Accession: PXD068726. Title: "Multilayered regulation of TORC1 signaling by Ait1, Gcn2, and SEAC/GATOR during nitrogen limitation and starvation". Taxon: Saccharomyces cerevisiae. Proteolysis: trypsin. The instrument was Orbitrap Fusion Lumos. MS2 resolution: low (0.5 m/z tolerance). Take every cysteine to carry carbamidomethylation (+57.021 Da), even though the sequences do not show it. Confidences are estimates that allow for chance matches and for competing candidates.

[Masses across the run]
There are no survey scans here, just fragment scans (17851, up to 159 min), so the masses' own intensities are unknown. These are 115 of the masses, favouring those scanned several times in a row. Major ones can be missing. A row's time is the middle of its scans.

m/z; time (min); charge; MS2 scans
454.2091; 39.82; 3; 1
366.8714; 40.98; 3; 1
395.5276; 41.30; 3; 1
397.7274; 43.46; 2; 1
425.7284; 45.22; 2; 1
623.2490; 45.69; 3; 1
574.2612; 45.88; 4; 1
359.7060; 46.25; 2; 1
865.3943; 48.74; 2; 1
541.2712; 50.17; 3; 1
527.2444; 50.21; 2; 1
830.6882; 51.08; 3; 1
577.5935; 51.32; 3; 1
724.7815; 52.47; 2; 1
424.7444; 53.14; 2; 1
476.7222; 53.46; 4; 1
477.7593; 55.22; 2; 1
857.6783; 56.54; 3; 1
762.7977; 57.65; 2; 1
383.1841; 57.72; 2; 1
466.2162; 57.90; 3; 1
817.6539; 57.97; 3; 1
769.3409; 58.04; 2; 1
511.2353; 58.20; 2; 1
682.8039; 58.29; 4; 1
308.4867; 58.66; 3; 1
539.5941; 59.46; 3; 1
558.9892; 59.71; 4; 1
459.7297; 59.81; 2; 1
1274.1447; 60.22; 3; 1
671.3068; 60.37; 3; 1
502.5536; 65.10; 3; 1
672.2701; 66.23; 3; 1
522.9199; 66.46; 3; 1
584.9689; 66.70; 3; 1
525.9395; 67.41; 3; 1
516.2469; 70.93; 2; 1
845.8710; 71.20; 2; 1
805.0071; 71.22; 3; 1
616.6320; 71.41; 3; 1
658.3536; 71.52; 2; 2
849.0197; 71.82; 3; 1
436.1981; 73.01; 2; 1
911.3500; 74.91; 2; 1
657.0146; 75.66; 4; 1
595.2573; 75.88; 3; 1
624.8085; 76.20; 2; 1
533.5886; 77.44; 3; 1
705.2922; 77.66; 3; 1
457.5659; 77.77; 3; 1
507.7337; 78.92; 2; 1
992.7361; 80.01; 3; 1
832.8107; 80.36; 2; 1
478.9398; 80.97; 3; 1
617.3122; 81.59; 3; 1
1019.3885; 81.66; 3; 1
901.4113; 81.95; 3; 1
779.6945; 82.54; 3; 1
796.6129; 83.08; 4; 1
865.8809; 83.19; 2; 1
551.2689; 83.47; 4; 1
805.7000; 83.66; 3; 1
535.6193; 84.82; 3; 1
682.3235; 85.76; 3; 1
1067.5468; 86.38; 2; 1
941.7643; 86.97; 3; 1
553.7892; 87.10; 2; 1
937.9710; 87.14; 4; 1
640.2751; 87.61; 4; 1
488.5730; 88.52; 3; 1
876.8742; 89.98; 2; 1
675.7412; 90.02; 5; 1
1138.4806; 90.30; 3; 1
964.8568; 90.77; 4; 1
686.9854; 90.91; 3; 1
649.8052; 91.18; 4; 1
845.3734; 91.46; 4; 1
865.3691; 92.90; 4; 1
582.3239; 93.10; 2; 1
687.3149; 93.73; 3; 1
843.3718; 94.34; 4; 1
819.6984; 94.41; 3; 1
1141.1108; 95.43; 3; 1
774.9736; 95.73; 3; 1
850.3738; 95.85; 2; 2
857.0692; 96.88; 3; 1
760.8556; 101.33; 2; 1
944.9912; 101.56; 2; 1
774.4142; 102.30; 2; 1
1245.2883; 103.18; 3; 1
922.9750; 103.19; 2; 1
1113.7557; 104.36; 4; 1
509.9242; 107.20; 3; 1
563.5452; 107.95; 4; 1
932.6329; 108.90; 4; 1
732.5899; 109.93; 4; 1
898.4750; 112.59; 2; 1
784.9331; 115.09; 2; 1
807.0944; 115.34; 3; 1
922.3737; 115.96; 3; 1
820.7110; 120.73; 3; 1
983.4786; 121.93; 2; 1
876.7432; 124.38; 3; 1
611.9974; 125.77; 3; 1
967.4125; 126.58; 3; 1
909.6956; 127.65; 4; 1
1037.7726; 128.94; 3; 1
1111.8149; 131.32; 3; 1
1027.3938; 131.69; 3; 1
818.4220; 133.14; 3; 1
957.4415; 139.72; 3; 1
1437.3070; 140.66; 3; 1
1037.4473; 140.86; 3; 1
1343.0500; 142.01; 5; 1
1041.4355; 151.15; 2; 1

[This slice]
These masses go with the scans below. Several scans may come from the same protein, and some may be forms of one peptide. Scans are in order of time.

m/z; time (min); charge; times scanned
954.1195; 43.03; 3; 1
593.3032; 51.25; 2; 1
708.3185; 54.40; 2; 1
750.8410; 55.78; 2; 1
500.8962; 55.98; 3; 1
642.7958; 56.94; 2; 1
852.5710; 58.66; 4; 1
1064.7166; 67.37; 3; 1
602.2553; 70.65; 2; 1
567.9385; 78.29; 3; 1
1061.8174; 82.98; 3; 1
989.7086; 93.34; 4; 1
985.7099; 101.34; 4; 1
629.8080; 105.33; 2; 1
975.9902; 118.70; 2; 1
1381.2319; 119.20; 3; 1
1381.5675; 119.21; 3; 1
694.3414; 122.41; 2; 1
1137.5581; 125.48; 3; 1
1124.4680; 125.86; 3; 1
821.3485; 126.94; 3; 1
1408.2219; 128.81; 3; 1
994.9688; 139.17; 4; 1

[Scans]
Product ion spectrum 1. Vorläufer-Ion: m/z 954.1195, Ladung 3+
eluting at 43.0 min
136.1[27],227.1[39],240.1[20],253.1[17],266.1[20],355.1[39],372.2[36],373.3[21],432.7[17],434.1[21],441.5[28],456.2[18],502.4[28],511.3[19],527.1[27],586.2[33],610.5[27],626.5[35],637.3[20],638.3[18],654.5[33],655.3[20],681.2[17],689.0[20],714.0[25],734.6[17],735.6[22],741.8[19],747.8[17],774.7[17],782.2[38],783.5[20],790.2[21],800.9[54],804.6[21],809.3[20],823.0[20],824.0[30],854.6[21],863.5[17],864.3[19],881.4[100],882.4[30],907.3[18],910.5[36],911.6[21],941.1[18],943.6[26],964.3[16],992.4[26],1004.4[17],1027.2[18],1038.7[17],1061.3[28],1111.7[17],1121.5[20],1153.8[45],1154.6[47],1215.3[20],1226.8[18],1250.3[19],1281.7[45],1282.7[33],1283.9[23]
Match: LRQQQQQQDQPEQSEQPEQHQDK
Assignment confidence: fairly high, 90%
Protein: 26S proteasome regulatory subunit RPN10 (RPN10, P38886)
Annotation: y7 881.4; b10 1281.7; b9 1153.8; b6 782.2; b7 910.5; b5 654.5; b10 iso1 1282.7; y7 iso1 882.4; y4 527.1; y8-NH3 992.4; y14++ 854.6; b7 iso1 911.6; y9-NH3 1121.5; y5-H2O or b5-NH3 637.3; y7-NH3 or y21+++ 864.3; y12++ 741.8; b2-NH3 253.1; b8 1038.7

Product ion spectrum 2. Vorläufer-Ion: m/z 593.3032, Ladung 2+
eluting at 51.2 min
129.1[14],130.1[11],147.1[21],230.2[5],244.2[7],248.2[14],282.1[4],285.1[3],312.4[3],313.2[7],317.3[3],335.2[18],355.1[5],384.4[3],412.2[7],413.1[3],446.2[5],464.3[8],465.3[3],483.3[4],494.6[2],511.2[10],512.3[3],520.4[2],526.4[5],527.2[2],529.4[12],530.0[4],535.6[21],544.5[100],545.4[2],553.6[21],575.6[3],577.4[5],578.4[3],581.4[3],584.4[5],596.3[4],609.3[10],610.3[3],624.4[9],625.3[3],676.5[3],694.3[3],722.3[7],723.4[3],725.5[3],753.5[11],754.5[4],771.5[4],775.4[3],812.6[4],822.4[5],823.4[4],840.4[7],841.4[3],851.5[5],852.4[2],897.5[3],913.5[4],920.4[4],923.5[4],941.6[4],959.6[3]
Match: RSS[+79.9663]VVIESTK
Assignment confidence: fairly high, 90%
Alternatives: RS[+79.9663]SVVIESTK, very low, 10%
Localization is not certain.
Protein: Zinc finger protein MSN2 (MSN2, P33748)
Annotation for the first candidate: precursor-H3PO4++ 544.5; y1 147.1; y3 335.2; y2 248.2; y1-H2O or a1 129.1; b7-H3PO4 753.5; b5-H3PO4 511.2; b5 609.3; b6-H3PO4 624.4; y4 464.3; b3-H3PO4 313.2; b2 244.2; b4-H3PO4 412.2; y4-H2O 446.2; b7 851.5; y5 577.4; y2-H2O 230.2; b9-H3PO4 941.6; b7-H3PO4 iso1 754.5; b8-H2O 920.4; b5-H3PO4 iso1 512.3; y4 iso1 465.3; b6-H3PO4 iso1 625.3; b5 iso1 610.3; y3-H2O 317.3; a5 581.4; b4-H3PO4 iso1 413.1; y6 676.5; b7 iso1 852.4

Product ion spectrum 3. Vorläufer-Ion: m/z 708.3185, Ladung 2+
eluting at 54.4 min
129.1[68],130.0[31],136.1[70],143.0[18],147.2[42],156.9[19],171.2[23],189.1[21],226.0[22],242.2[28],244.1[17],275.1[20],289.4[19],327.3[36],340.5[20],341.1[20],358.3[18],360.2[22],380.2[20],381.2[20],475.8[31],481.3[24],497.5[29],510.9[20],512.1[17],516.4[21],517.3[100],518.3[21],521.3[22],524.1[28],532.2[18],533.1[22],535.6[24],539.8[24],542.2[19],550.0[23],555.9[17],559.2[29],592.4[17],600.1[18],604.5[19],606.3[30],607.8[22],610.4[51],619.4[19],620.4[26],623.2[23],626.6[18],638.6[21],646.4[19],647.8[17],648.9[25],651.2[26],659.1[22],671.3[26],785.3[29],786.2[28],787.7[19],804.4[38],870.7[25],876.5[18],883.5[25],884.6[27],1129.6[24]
Match: STASSVNAT[+79.9663]PSSAR
Assignment confidence: fairly high, 85%
Protein: DNA replication licensing factor MCM3 (MCM3, P24279)
Annotation: y5 517.3; y8-H3PO4 785.3; b3-H2O 242.2; y9-H3PO4 884.6; y7-H3PO4 671.3; y8 883.5; y12-H3PO4 1129.6; b2-H2O 171.2; b6 533.1; b2 189.1; y5 iso1 518.3

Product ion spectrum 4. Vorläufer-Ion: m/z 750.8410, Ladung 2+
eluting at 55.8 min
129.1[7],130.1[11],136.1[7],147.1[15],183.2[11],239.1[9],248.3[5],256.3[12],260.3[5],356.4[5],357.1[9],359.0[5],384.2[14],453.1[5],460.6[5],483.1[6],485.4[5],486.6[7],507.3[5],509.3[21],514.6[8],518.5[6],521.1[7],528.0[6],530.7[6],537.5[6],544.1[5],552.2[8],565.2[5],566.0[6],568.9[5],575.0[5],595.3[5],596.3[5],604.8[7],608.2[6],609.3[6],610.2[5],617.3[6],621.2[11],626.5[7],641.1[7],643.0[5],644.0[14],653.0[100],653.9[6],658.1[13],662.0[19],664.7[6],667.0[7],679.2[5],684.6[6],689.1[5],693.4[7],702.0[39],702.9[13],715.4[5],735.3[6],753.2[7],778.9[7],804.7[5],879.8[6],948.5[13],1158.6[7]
Match: VRQPASNS[+79.9663]GS[+79.9663]PIK
Assignment confidence: low, 50%
Alternatives: VRQPAS[+79.9663]NSGS[+79.9663]PIK, low, 40%; VRQPAS[+79.9663]NS[+79.9663]GSPIK, very low, 5%
Localization is not certain.
Protein: DNA replication licensing factor MCM3 (MCM3, P24279)
Annotation for the first candidate: precursor-H3PO4++ 702.0; y1 147.1; b3 384.2; b2 256.3; y1-NH3 130.1; b6-H2O or b11++ 621.2; b2-NH3 239.1; y3 357.1; b5 552.2; y1-H2O 129.1; b7 753.2; b7-H2O 735.3; y5-H3PO4 483.1; y2 260.3; a4 453.1

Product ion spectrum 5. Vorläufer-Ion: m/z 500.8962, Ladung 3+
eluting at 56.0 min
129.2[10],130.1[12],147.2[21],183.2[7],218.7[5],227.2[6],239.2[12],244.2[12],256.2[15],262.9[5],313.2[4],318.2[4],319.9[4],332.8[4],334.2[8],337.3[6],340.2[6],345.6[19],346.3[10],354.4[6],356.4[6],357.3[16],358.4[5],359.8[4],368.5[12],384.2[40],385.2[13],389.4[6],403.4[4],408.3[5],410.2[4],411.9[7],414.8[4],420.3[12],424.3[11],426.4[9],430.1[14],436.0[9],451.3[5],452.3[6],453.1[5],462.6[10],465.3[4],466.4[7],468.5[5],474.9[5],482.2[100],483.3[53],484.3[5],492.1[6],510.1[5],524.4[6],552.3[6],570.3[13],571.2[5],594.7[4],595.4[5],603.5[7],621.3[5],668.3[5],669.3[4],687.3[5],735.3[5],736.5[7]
Match: VRQPAS[+79.9663]NSGS[+79.9663]PIK
Assignment confidence: fairly high, 95%
Protein: DNA replication licensing factor MCM3 (MCM3, P24279)
Annotation: b3 384.2; y1 147.2; y3 357.3; b2 256.2; b3 iso1 385.2; y6-H3PO4 570.3; b7-H3PO4++ 368.5; b2-NH3 239.2; y1-NH3 130.1; y4-H3PO4 or y8-H3PO4++ 426.4; b8-H3PO4++ 411.9; b5 552.3; a3 356.4; y6 668.3; y6-H3PO4 iso1 571.2; y3 iso1 358.4

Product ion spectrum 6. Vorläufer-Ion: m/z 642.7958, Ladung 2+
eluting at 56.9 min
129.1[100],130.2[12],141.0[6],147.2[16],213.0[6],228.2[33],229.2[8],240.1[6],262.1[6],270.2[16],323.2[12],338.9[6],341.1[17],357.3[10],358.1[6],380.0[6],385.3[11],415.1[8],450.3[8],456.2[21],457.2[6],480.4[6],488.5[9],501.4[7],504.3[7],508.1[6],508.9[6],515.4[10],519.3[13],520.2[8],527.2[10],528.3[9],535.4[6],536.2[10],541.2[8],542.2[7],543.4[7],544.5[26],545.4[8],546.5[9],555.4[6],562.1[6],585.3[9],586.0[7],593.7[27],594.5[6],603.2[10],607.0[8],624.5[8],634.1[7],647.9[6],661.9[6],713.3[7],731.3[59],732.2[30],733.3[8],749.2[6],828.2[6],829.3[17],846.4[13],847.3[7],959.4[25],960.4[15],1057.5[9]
Match: VKIDPDS[+79.9663]STDK
Assignment confidence: medium, 70%
Alternatives: VKIDPDSS[+79.9663]TDK, very low, 20%; VKIDPDSST[+79.9663]DK, very low, 10%
Localization is not certain.
Protein: DNA polymerase alpha catalytic subunit A (POL1, P13382)
Annotation for the first candidate: y1-H2O 129.1; y7-H3PO4 731.3; b2 228.2; y6 732.2; y10-H3PO4++ 544.5; y9-H3PO4 959.4; b4 456.2; b3 341.1; y7 829.3; y1 147.2; y9-H3PO4 iso1 960.4; y5-H3PO4 519.3; y8-H3PO4 846.4; b3-H2O 323.2; b5-NH3 536.2; y9 1057.5; y4 450.3; y6 iso1 733.3; y7++ 415.1; y8-H3PO4 iso1 847.3; b4 iso1 457.2; y2 262.1; y9-H3PO4++ 480.4; b5-H2O 535.4

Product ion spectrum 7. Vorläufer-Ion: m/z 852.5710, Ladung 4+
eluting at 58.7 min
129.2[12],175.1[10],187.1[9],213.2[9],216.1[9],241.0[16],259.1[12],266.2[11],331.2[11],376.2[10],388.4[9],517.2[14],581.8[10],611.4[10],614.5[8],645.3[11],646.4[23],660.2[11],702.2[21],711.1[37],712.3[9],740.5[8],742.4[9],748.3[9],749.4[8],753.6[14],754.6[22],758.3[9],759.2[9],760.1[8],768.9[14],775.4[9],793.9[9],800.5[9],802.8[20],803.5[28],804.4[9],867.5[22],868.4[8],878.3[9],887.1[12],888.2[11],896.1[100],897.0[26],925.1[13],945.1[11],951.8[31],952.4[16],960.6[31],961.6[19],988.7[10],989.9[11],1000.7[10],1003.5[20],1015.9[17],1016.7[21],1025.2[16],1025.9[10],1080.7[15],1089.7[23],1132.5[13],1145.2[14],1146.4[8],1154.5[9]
Match: SKDAQDNDEEEEEGES[+79.9663]DEEEEEGEEERR
Assignment confidence: high, 98%
Protein: Transcription initiation factor TFIID subunit 2 (TAF2, P23255)
Annotation: y15-H3PO4++ 896.1; y11++ 711.1; y16-H3PO4++ 960.6; y10++ 646.4; y14-H3PO4++ 867.5; b9 1003.5; b10 1132.5; y2 or b3 331.2; y15++ 945.1; b6 645.3; y14+++ 611.4; y9++ 581.8; y1 175.1; b7-NH3 742.4; y6++ 388.4; y6-NH3 758.3; y6 775.4; b2 216.1

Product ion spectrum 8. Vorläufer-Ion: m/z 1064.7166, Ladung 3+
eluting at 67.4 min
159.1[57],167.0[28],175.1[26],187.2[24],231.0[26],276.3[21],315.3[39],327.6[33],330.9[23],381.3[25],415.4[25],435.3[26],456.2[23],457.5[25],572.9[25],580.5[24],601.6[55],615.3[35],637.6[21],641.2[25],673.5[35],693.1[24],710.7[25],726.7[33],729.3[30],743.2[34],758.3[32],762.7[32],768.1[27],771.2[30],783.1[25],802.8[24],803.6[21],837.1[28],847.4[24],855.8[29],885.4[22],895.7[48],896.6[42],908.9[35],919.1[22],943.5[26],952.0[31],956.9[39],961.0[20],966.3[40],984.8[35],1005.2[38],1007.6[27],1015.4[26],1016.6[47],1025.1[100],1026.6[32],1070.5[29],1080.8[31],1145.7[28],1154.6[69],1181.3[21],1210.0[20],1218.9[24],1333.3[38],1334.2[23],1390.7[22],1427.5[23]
Match: DAQDNDEEEEEGES[+79.9663]DEEEEEGEEERR
Assignment confidence: fairly high, 90%
Protein: Transcription initiation factor TFIID subunit 2 (TAF2, P23255)
Annotation: y17-H3PO4++ 1025.1; a2 159.1; b3 315.3; y16+++ 673.5; y25+++ 1026.6; b18++ 1080.8; b7-NH3 771.2; y1 175.1; y8-H2O 1015.4; b6-H2O 641.2; b2 187.2; y23-H3PO4++ 1390.7

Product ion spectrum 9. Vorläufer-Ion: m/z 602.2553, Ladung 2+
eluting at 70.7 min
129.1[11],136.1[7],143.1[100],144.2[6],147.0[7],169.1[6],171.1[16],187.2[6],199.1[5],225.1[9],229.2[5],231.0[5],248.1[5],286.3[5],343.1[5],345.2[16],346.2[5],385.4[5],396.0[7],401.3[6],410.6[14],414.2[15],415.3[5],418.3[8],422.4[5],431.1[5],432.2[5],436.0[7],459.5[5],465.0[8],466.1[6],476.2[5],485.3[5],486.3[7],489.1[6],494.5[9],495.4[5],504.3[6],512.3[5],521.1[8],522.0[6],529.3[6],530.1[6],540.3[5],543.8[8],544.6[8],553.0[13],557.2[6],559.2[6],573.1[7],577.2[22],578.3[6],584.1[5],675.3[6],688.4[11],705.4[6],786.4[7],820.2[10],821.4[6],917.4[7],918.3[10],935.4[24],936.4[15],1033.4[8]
Match: GIDDQYS[+79.9663]PTK
Assignment confidence: high, 99%
Protein: Protein MTL1 (MTL1, P53214)
Annotation: a2 143.1; y8-H3PO4 935.4; y5-H3PO4 577.2; b2 171.1; y3 345.2; y4-H3PO4 414.2; y8-H3PO4 iso1 936.4; y7-H3PO4++ 410.6; y1-H2O 129.1; y7-H3PO4 820.2; y7 918.3; y8 1033.4; imm Y 136.1; y1 147.0; y6-NH3 786.4; y7-H3PO4 iso1 821.4; b5 529.3; y5-H3PO4 iso1 578.3; b4 401.3; y6-H3PO4 705.4; b3 286.3; y2 248.1; y4-H3PO4 iso1 415.3

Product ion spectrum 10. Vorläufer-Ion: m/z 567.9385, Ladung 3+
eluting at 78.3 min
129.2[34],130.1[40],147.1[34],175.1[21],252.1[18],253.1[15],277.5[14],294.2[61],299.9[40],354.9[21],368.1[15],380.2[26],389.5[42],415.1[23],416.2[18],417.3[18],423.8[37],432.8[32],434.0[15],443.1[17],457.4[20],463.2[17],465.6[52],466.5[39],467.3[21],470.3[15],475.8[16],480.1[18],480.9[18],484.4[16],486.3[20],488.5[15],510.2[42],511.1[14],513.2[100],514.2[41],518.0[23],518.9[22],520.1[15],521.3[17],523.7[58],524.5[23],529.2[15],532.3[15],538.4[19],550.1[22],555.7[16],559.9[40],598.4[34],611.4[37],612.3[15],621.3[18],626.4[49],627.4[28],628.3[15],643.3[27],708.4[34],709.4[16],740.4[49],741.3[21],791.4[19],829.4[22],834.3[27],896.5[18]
Match: LRENLNSS[+79.9663]PTSEFK
Assignment confidence: medium, 65%
Alternatives: LRENLNS[+79.9663]SPTSEFK, very low, 30%
Localization is not certain.
Protein: DNA polymerase alpha catalytic subunit A (POL1, P13382)
Annotation for the first candidate: b4 513.2; y2 294.2; b5 626.4; b6 740.4; y4 510.2; b4 iso1 514.2; y5 611.4; y1 147.1; y6 708.4; y1-H2O 129.2; y8-H3PO4++ 432.8; y6++ 354.9; b6 iso1 741.3; b2-H2O 252.1; y6 iso1 709.4; y5 iso1 612.3; y4 iso1 511.1

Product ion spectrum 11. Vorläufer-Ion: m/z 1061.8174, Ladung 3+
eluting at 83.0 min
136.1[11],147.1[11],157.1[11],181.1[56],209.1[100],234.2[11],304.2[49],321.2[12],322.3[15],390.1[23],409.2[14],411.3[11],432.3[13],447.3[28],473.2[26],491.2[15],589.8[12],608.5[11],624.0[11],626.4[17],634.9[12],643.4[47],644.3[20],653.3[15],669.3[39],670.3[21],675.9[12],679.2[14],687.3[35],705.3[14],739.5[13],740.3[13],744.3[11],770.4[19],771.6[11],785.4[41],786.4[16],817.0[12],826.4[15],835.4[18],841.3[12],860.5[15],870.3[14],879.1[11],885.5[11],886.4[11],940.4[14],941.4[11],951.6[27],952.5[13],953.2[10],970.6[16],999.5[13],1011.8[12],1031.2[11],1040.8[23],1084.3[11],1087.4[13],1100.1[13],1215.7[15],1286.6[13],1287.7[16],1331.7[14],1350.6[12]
Match: HALSEDSISHTGNGSSSSPSSASLTPVTS[+79.9663]SSK via the M+1 peak
Assignment confidence: medium, 70%
Alternatives: HALSEDSISHTGNGSSSSPSSASLTPVT[+79.9663]SSSK via the M+1 peak, very low, 15%; HALSEDSISHTGNGSSSSPSSASLTPVTSS[+79.9663]SK via the M+1 peak, very low, 10%
Localization is not certain.
Protein: Ubiquitin ligase-binding protein BUL1 (BUL1, P48524)
Annotation for the first candidate: b2 209.1; a2 181.1; b3-H2O or y3-NH3 304.2; y7 785.4; y7-H3PO4 687.3; y4-H3PO4 390.1; b8-H2O 835.4; y7 iso1 786.4; y5-H3PO4 491.2; b6 653.3; b3 322.3; b4 409.2; b9 940.4; y13 1331.7; b7 740.3; y9 999.5; b11++ 589.8; y3 321.2; y8 886.4; y2 234.2; y1 147.1; b9 iso1 941.4

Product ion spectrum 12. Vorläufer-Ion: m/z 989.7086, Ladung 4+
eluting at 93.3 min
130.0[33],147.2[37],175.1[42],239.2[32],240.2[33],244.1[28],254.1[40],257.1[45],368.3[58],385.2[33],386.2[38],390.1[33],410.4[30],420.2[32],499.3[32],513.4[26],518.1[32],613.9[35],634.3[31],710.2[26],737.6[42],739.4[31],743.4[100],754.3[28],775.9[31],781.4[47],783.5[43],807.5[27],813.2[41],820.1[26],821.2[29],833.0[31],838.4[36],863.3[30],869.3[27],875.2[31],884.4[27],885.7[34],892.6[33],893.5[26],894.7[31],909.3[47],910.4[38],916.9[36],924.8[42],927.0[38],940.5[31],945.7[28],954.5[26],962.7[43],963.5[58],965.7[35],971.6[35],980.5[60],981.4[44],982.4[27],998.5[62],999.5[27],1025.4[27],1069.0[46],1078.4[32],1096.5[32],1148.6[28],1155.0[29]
Match: QTAVTHTVAAPSSM[+15.9949]GSNFSSIPSSAPSSGVADS[+79.9663]PQQSQR
Assignment confidence: fairly high, 90%
Protein: DNA ligase 1 (CDC9, P04819)
Annotation: y6 743.4; y9-H3PO4 998.5; b10 980.5; b10 iso1 981.4; y1 175.1; y7 910.4; b8 838.4; y3 390.1; y9 1096.5; b7 739.4; b19++ 945.7; y9-H3PO4 iso1 999.5; y8 1025.4; y18-H3PO4++ 884.4; y8++ 513.4

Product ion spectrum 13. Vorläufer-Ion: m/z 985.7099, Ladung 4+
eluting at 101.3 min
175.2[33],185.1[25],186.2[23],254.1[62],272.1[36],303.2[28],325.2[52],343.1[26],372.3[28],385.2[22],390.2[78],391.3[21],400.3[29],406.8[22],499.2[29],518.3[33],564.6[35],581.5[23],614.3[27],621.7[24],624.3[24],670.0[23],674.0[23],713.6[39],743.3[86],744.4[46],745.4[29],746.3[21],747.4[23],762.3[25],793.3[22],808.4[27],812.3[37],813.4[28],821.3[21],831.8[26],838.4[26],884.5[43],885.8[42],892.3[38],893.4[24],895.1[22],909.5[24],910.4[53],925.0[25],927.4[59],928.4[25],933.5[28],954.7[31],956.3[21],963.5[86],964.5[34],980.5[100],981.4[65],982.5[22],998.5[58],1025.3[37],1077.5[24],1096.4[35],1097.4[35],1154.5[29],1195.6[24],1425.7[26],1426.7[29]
Compared with scan 12, the neutral mass is about 15.99 Da lighter. Recurring here: that scan's b8, b10, y1, y3, y6, y7, y8 and y9.
Match: QTAVTHTVAAPSSMGSNFSSIPSSAPSSGVADS[+79.9663]PQQSQR
Assignment confidence: high, 99%
Protein: DNA ligase 1 (CDC9, P04819)
Annotation: b10 980.5; y6 743.3; b10-NH3 963.5; y3 390.2; b10 iso1 981.4; y8-H3PO4 927.4; y9-H3PO4 998.5; y7 910.4; y6 iso1 744.4; y7-H3PO4 812.3; y8 1025.3; y10-H3PO4 1097.4; y9 1096.4; b10-NH3 iso1 964.5; y1 175.2; y4 518.3; y11-H3PO4 1154.5; y13 1426.7; b4 400.3; y2 303.2; y18++ 933.5; y14-H3PO4 1425.7; b8 838.4; y14++ 762.3; y8-H3PO4 iso1 928.4; b9 909.5; y10 1195.6; y7-H3PO4++ 406.8; y3 iso1 391.3; b8-NH3 or b17++ 821.3

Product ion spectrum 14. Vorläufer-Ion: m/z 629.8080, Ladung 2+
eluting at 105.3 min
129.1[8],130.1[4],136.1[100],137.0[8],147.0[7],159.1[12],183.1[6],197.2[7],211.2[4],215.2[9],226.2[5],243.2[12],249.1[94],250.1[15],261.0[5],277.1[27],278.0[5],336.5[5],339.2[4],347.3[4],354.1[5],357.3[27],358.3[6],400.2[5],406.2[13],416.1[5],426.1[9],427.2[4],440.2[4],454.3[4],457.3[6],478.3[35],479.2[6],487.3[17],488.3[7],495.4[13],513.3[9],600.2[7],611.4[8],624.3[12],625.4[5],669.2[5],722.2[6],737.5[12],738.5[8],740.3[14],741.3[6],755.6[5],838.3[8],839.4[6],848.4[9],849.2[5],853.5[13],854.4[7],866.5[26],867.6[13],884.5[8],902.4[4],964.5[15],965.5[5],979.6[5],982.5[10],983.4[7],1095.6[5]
Match: YLEIESS[+79.9663]PLK
Assignment confidence: fairly high, 90%
Alternatives: YLEIES[+79.9663]SPLK, very low, 5%
Localization is not certain.
Protein: DNA polymerase alpha catalytic subunit A (POL1, P13382)
Annotation for the first candidate: a2 249.1; b2 277.1; y3 357.3; y8-H2O 964.5; y6 740.3; y7 853.5; b3 406.2; y2-NH3 243.2; y8 982.5; y5-H3PO4 513.3; y1-H2O 129.1; y8-H3PO4 884.5; y5 611.4; y1 147.0; y8 iso1 983.4; y7 iso1 854.4; y6-H2O 722.2; y3 iso1 358.3; y6 iso1 741.3; y9 1095.6; b7 902.4; y3-H2O 339.2

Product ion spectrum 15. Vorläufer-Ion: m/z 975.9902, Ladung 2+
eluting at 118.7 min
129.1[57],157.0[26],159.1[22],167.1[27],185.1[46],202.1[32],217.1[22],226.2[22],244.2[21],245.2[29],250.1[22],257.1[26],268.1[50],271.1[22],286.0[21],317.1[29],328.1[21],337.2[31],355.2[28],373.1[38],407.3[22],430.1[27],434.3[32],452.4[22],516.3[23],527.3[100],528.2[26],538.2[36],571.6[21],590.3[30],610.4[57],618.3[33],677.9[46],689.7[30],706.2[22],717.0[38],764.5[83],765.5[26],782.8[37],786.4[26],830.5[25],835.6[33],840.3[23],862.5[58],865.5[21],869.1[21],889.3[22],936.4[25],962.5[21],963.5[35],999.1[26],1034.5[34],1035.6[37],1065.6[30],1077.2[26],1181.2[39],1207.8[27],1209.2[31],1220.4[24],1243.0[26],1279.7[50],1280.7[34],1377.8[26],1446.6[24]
Match: SNPSTSPFVTAPGT[+79.9663]PIGIK
Assignment confidence: fairly high, 95%
Protein: DNA polymerase alpha catalytic subunit A (POL1, P13382)
Annotation: y5 527.3; y8-H3PO4 764.5; y8 862.5; y1-H2O 129.1; y6-H3PO4 610.4; y13-H3PO4 1279.7; b2-NH3 185.1; y11-H3PO4 1035.6; y10 1034.5; y9-H3PO4 835.6; b2 202.1; y13++ 689.7; y3 317.1; y5 iso1 528.2; y13 1377.8; y10-H3PO4 936.4; a3 271.1

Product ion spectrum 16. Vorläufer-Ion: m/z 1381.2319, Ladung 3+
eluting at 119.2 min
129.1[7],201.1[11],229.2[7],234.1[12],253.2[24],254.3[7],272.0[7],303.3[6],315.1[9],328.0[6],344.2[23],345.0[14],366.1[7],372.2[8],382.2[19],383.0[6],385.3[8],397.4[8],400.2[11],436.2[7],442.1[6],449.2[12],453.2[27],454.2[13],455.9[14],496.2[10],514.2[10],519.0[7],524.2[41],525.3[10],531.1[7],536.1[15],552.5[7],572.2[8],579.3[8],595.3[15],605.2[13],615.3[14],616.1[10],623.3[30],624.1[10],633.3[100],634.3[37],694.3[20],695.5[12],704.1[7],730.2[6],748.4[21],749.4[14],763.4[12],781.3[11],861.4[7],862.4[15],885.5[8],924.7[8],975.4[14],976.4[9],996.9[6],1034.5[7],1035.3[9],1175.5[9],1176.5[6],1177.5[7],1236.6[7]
Match: DHEAAVASVT[+79.9663]AADNDDPMDIDDTDADTDAENLDPSSQSK
Assignment confidence: very low, 35%
Alternatives: DHEAAVASVTAADNDDPMDIDDTDADT[+79.9663]DAENLDPSSQSK, very low, 25%; DHEAAVAS[+79.9663]VTAADNDDPMDIDDTDADTDAENLDPSSQSK, very low, 20%; DHEAAVASVTAADNDDPMDIDDT[+79.9663]DADTDAENLDPSSQSK, very low, 15%
Localization is not certain.
Protein: Protein phosphatase 2C homolog 2 (PTC2, P39966)
Annotation for the first candidate: y6 633.3; b5 524.2; y6 iso1 634.3; b6 623.3; b4 453.2; b2 253.2; y3-H2O 344.2; y7 748.4; b7 694.3; b3 382.2; a6 595.3; b9-H2O 862.4; y5 536.1; y9 975.4; y6-H2O 615.3; b8-H2O 763.4; y2 234.1; y4 449.2; b8 781.3; a5 496.2; b5 iso1 525.3; b6 iso1 624.1; y9 iso1 976.4; y11 1175.5; y8 861.4; b11-H3PO4 1034.5; b10++ 531.1; y1-H2O 129.1; y7-H2O 730.2; b3 iso1 383.0

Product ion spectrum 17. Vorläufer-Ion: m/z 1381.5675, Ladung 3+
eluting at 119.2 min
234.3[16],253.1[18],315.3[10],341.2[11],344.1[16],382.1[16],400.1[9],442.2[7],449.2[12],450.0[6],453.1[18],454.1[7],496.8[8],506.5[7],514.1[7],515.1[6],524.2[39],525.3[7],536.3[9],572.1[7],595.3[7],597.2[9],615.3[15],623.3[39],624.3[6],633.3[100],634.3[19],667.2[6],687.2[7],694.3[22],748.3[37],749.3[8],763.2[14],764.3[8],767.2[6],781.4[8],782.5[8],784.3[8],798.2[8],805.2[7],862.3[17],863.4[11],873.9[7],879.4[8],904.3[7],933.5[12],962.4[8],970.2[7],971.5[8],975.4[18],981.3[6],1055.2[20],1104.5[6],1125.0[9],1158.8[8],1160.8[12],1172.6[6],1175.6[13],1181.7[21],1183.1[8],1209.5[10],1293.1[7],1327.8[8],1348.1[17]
Match: DHEAAVASVTAADNDDPMDIDDTDADT[+79.9663]DAENLDPSSQSK via the M+1 peak
Assignment confidence: low, 55%
Alternatives: DHEAAVASVTAADNDDPMDIDDT[+79.9663]DADTDAENLDPSSQSK via the M+1 peak, very low, 15%; DHEAAVASVT[+79.9663]AADNDDPMDIDDTDADTDAENLDPSSQSK via the M+1 peak, very low, 15%
Localization is not certain.
Protein: Protein phosphatase 2C homolog 2 (PTC2, P39966)
Annotation for the first candidate: y6 633.3; b5 524.2; b6 623.3; y7 748.3; b7 694.3; y6 iso1 634.3; b2 253.1; y9 975.4; b4 453.1; b9-H2O 862.3; y3-H2O 344.1; y2 234.3; b3 382.1; y6-H2O 615.3; b8-H2O 763.2; y11 1175.6; y4 449.2; b9-H2O iso1 863.4; y5 536.3; y7 iso1 749.3; y22-H3PO4++ 1183.1; b8-H2O iso1 764.3; b8 781.4; a6 595.3; y13-H3PO4++ 687.2; b4 iso1 454.1; b5 iso1 525.3; b6 iso1 624.3; y10 1104.5

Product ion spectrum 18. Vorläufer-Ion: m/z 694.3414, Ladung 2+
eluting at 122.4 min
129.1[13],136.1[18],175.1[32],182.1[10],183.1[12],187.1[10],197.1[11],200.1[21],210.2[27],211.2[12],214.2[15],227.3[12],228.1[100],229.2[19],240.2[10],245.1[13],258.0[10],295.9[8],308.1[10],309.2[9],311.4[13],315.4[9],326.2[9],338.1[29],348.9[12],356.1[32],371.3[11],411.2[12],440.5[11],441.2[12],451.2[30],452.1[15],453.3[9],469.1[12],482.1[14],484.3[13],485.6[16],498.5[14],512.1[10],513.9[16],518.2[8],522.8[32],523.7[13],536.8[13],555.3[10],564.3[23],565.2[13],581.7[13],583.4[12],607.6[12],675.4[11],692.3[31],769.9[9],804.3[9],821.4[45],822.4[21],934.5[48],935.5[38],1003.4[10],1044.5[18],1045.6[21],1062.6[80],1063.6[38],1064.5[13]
Match: S[+79.9663]SAQLEQLLYR
Assignment confidence: medium, 65%
Alternatives: SS[+79.9663]AQLEQLLYR, very low, 35%
Localization is not certain.
Protein: Nuclear protein STH1/NPS1 (STH1, P32597)
Annotation for the first candidate: b3-H3PO4 228.1; y8 1062.6; y7 934.5; y6 821.4; y8 iso1 1063.6; b4-H3PO4 356.1; y8-H2O++ 522.8; y1 175.1; y5 692.3; y3 451.2; y2 338.1; y4 564.3; y6 iso1 822.4; y8-H2O 1044.5; imm Y 136.1; y6++ 411.2; b5-H3PO4 469.1; y5-NH3 675.4; b3-H2O 308.1; b3 326.2

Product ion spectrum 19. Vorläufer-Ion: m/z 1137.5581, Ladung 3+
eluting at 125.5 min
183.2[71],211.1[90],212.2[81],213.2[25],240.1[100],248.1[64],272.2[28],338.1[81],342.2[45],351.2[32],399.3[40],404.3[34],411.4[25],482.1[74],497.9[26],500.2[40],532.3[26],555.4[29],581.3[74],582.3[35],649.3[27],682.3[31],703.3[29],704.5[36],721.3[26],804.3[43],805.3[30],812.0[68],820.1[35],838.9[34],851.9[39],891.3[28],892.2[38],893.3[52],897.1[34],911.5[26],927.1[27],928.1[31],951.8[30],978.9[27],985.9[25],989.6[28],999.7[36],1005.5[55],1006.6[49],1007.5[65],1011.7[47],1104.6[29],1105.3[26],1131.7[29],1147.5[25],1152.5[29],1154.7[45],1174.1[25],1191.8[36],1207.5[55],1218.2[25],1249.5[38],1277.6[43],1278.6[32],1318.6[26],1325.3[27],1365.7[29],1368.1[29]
Match: S[+79.9663]AVPLMGTVPLTNQQNNISSSSVNSTGNGAGVTK
Assignment confidence: fairly high, 85%
Protein: Zinc finger protein MSN2 (MSN2, P33748)
Annotation: b3-H3PO4 240.1; a2 211.1; b3 338.1; b6-H3PO4 581.3; y2 248.1; y11 1005.5; y9 804.3; y13 1191.8; b6-H3PO4 iso1 582.3; y4 404.3; y15 1365.7; y12 1104.6; precursor-H2O+++ 1131.7; y8 703.3; y10 891.3; y6 532.3

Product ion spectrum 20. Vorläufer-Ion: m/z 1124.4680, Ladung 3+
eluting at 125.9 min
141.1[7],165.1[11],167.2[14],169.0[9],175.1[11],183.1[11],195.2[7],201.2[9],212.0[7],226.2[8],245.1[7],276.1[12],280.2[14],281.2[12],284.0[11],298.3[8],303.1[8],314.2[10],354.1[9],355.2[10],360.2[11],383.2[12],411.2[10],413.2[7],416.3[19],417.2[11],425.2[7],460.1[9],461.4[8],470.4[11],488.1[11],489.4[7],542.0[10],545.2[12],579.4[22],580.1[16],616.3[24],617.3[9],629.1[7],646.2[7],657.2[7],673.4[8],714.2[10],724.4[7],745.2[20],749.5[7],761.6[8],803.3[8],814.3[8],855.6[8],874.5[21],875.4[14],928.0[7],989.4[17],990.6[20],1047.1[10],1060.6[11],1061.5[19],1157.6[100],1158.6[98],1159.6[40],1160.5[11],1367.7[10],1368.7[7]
Match: FQDDEQNAGEDDNDIMS[+79.9663]PLPADEEAELQR
Assignment confidence: high, 99%
Protein: DNA replication licensing factor MCM3 (MCM3, P24279)
Annotation: y10 1157.6; y5 616.3; y10++ 579.4; y7 874.5; y6 or b6-H2O 745.2; y3 416.3; y8 989.4; y7 iso1 875.4; y4 545.2; b2 276.1; y1 175.1; y9 1060.6; b4-H2O 488.1; y12 1367.7; y5 iso1 617.3; y2 303.1; y12 iso1 1368.7

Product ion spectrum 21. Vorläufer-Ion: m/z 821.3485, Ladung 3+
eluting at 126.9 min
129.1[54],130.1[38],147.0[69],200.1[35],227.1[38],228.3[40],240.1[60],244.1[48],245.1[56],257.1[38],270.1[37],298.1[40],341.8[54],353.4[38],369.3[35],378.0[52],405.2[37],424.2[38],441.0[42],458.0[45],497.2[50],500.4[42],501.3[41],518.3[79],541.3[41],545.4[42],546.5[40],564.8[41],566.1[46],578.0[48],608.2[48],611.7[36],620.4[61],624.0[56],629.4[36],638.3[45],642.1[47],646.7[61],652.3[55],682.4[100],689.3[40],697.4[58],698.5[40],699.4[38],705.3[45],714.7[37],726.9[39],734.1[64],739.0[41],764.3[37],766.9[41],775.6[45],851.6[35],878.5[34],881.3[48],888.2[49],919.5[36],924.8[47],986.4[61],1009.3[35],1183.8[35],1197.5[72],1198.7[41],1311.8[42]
Match: ANAS[+79.9663]DIQDEQLDCFEQLEEK
Assignment confidence: high, 99%
Protein: Dolichyl-phosphate-mannose--protein mannosyltransferase 6 (PMT6, P42934)
Annotation: b7-H3PO4 682.4; y4 518.3; y9 1197.5; y1 147.0; b6 652.3; y9 iso1 1198.7; b3 257.1; b4 424.2; y3 405.2

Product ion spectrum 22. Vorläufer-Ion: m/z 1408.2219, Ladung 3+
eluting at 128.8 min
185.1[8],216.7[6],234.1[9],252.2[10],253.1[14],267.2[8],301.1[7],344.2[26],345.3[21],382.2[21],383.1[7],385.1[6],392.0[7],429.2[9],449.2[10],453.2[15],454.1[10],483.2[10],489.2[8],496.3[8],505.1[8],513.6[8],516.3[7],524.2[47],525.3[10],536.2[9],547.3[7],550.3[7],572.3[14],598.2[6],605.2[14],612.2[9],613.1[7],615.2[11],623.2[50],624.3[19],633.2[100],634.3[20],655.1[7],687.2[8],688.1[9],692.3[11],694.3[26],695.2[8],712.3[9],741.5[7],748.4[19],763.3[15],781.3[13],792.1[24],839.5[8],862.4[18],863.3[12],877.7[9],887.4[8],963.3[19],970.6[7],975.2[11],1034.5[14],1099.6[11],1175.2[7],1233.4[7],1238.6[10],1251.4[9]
Match: DHEAAVASVTAADNDDPMDIDDT[+79.9663]DADT[+79.9663]DAENLDPSSQSK via the M+1 peak
Assignment confidence: low, 50%
Alternatives: DHEAAVASVT[+79.9663]AADNDDPMDIDDTDADT[+79.9663]DAENLDPSSQSK via the M+1 peak, very low, 25%; DHEAAVAS[+79.9663]VTAADNDDPMDIDDTDADT[+79.9663]DAENLDPSSQSK via the M+1 peak, very low, 10%; DHEAAVASVT[+79.9663]AADNDDPMDIDDT[+79.9663]DADTDAENLDPSSQSK via the M+1 peak, very low, 5%
Localization is not certain.
Protein: Protein phosphatase 2C homolog 2 (PTC2, P39966)
Annotation for the first candidate: y6 633.2; b6 623.2; b5 524.2; y3-H2O 344.2; b7 694.3; b16++ 792.1; b3 382.2; y6 iso1 634.3; b6 iso1 624.3; b19++ or b10-H2O 963.3; y7 748.4; b9-H2O 862.4; b8-H2O 763.3; b4 453.2; b11-H2O 1034.5; b2 253.1; b6-H2O 605.2; b8 781.3; b9-H2O iso1 863.3; y9 975.2; y6-H2O 615.2; b13 1238.6; b5 iso1 525.3; y4 449.2; y5 536.2; y2 234.1; b7 iso1 695.2; y13-H3PO4++ 687.2; b3 iso1 383.1

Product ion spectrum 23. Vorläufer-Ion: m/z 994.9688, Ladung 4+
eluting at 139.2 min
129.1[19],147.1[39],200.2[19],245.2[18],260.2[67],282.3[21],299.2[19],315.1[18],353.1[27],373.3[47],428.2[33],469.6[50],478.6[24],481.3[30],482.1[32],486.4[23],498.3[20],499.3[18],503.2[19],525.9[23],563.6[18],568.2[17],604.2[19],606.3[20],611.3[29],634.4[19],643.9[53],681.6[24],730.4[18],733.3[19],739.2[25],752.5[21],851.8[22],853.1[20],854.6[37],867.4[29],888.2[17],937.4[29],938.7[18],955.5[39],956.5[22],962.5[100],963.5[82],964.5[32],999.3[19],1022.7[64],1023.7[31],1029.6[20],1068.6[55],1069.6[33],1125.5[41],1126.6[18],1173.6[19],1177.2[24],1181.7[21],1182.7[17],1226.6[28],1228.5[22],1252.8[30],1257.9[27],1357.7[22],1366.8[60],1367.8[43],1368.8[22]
Match: RQNVLQDTLLANPPSAQSLADEEDDEDS[+79.9663]DEDIILK
Assignment confidence: low, 60%
Alternatives: RQNVLQDTLLANPPS[+79.9663]AQSLADEEDDEDSDEDIILK, very low, 20%; RQNVLQDTLLANPPSAQS[+79.9663]LADEEDDEDSDEDIILK, very low, 20%
Localization is not certain.
Protein: DNA polymerase alpha catalytic subunit A (POL1, P13382)
Annotation for the first candidate: y2 260.2; y17++ 1022.7; b12 1366.8; b9 1068.6; y3 373.3; b12 iso1 1367.8; y1 147.1; b8 955.5; b7++ 428.2; b9 iso1 1069.6; b11 1252.8; b4-NH3 481.3; b8-H2O 937.4; b5 611.3; y22++ 1257.9; b8++ 478.6; y4 486.4; b8 iso1 956.5; b10 1181.7; y9-H3PO4 1029.6; b4 498.3; b3++ 200.2; a1 or y1-H2O 129.1; y6 730.4; b10 iso1 1182.7

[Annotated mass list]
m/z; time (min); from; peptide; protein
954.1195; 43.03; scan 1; LRQQQQQQDQPEQSEQPEQHQDK; RPN10
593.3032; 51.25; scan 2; RSS[+79.9663]VVIESTK (site uncertain); MSN2
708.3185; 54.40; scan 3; STASSVNAT[+79.9663]PSSAR; MCM3
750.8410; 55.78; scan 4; VRQPASNS[+79.9663]GS[+79.9663]PIK (site uncertain); MCM3
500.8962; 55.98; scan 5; VRQPAS[+79.9663]NSGS[+79.9663]PIK; MCM3
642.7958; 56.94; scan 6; VKIDPDS[+79.9663]STDK (site uncertain); POL1
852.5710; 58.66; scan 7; SKDAQDNDEEEEEGES[+79.9663]DEEEEEGEEERR; TAF2
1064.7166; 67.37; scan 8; DAQDNDEEEEEGES[+79.9663]DEEEEEGEEERR; TAF2
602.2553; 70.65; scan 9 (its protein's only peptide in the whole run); GIDDQYS[+79.9663]PTK; MTL1 (rests on one peptide)
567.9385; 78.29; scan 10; LRENLNSS[+79.9663]PTSEFK (site uncertain); POL1
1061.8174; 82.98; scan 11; HALSEDSISHTGNGSSSSPSSASLTPVTS[+79.9663]SSK via the M+1 peak (site uncertain); BUL1
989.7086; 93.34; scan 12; QTAVTHTVAAPSSM[+15.9949]GSNFSSIPSSAPSSGVADS[+79.9663]PQQSQR; CDC9
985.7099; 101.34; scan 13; QTAVTHTVAAPSSMGSNFSSIPSSAPSSGVADS[+79.9663]PQQSQR; CDC9
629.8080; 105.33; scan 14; YLEIESS[+79.9663]PLK (site uncertain); POL1
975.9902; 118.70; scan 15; SNPSTSPFVTAPGT[+79.9663]PIGIK; POL1
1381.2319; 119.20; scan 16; DHEAAVASVT[+79.9663]AADNDDPMDIDDTDADTDAENLDPSSQSK (site uncertain); PTC2
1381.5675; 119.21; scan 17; DHEAAVASVTAADNDDPMDIDDTDADT[+79.9663]DAENLDPSSQSK via the M+1 peak (site uncertain); PTC2
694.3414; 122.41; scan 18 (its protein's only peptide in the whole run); S[+79.9663]SAQLEQLLYR (site uncertain); STH1 (rests on one peptide)
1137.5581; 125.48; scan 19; S[+79.9663]AVPLMGTVPLTNQQNNISSSSVNSTGNGAGVTK; MSN2
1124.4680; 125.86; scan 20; FQDDEQNAGEDDNDIMS[+79.9663]PLPADEEAELQR; MCM3
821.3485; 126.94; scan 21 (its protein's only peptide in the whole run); ANAS[+79.9663]DIQDEQLDCFEQLEEK; PMT6 (rests on one peptide)
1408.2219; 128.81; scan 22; DHEAAVASVTAADNDDPMDIDDT[+79.9663]DADT[+79.9663]DAENLDPSSQSK via the M+1 peak (site uncertain); PTC2
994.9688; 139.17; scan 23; RQNVLQDTLLANPPSAQSLADEEDDEDS[+79.9663]DEDIILK (site uncertain); POL1

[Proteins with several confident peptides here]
- Scans 2 and 19: 2 peptides of Zinc finger protein MSN2 (MSN2, P33748). These scans cover residues 582-615 and 631-640 of its 704 residues.
- Scans 3, 4, 5 and 20: 3 peptides of DNA replication licensing factor MCM3 (MCM3, P24279). These scans cover residues 772-784, 790-803 and 808-836 of its 971 residues.
- Scans 6, 10, 14, 15 and 23: 5 peptides of DNA polymerase alpha catalytic subunit A (POL1, P13382). These scans cover residues 163-176, 198-218, 247-281 and 300-318 of its 1468 residues.
- Scans 7 and 8: 2 peptides of Transcription initiation factor TFIID subunit 2 (TAF2, P23255). These scans cover residues 303-330 of its 1407 residues.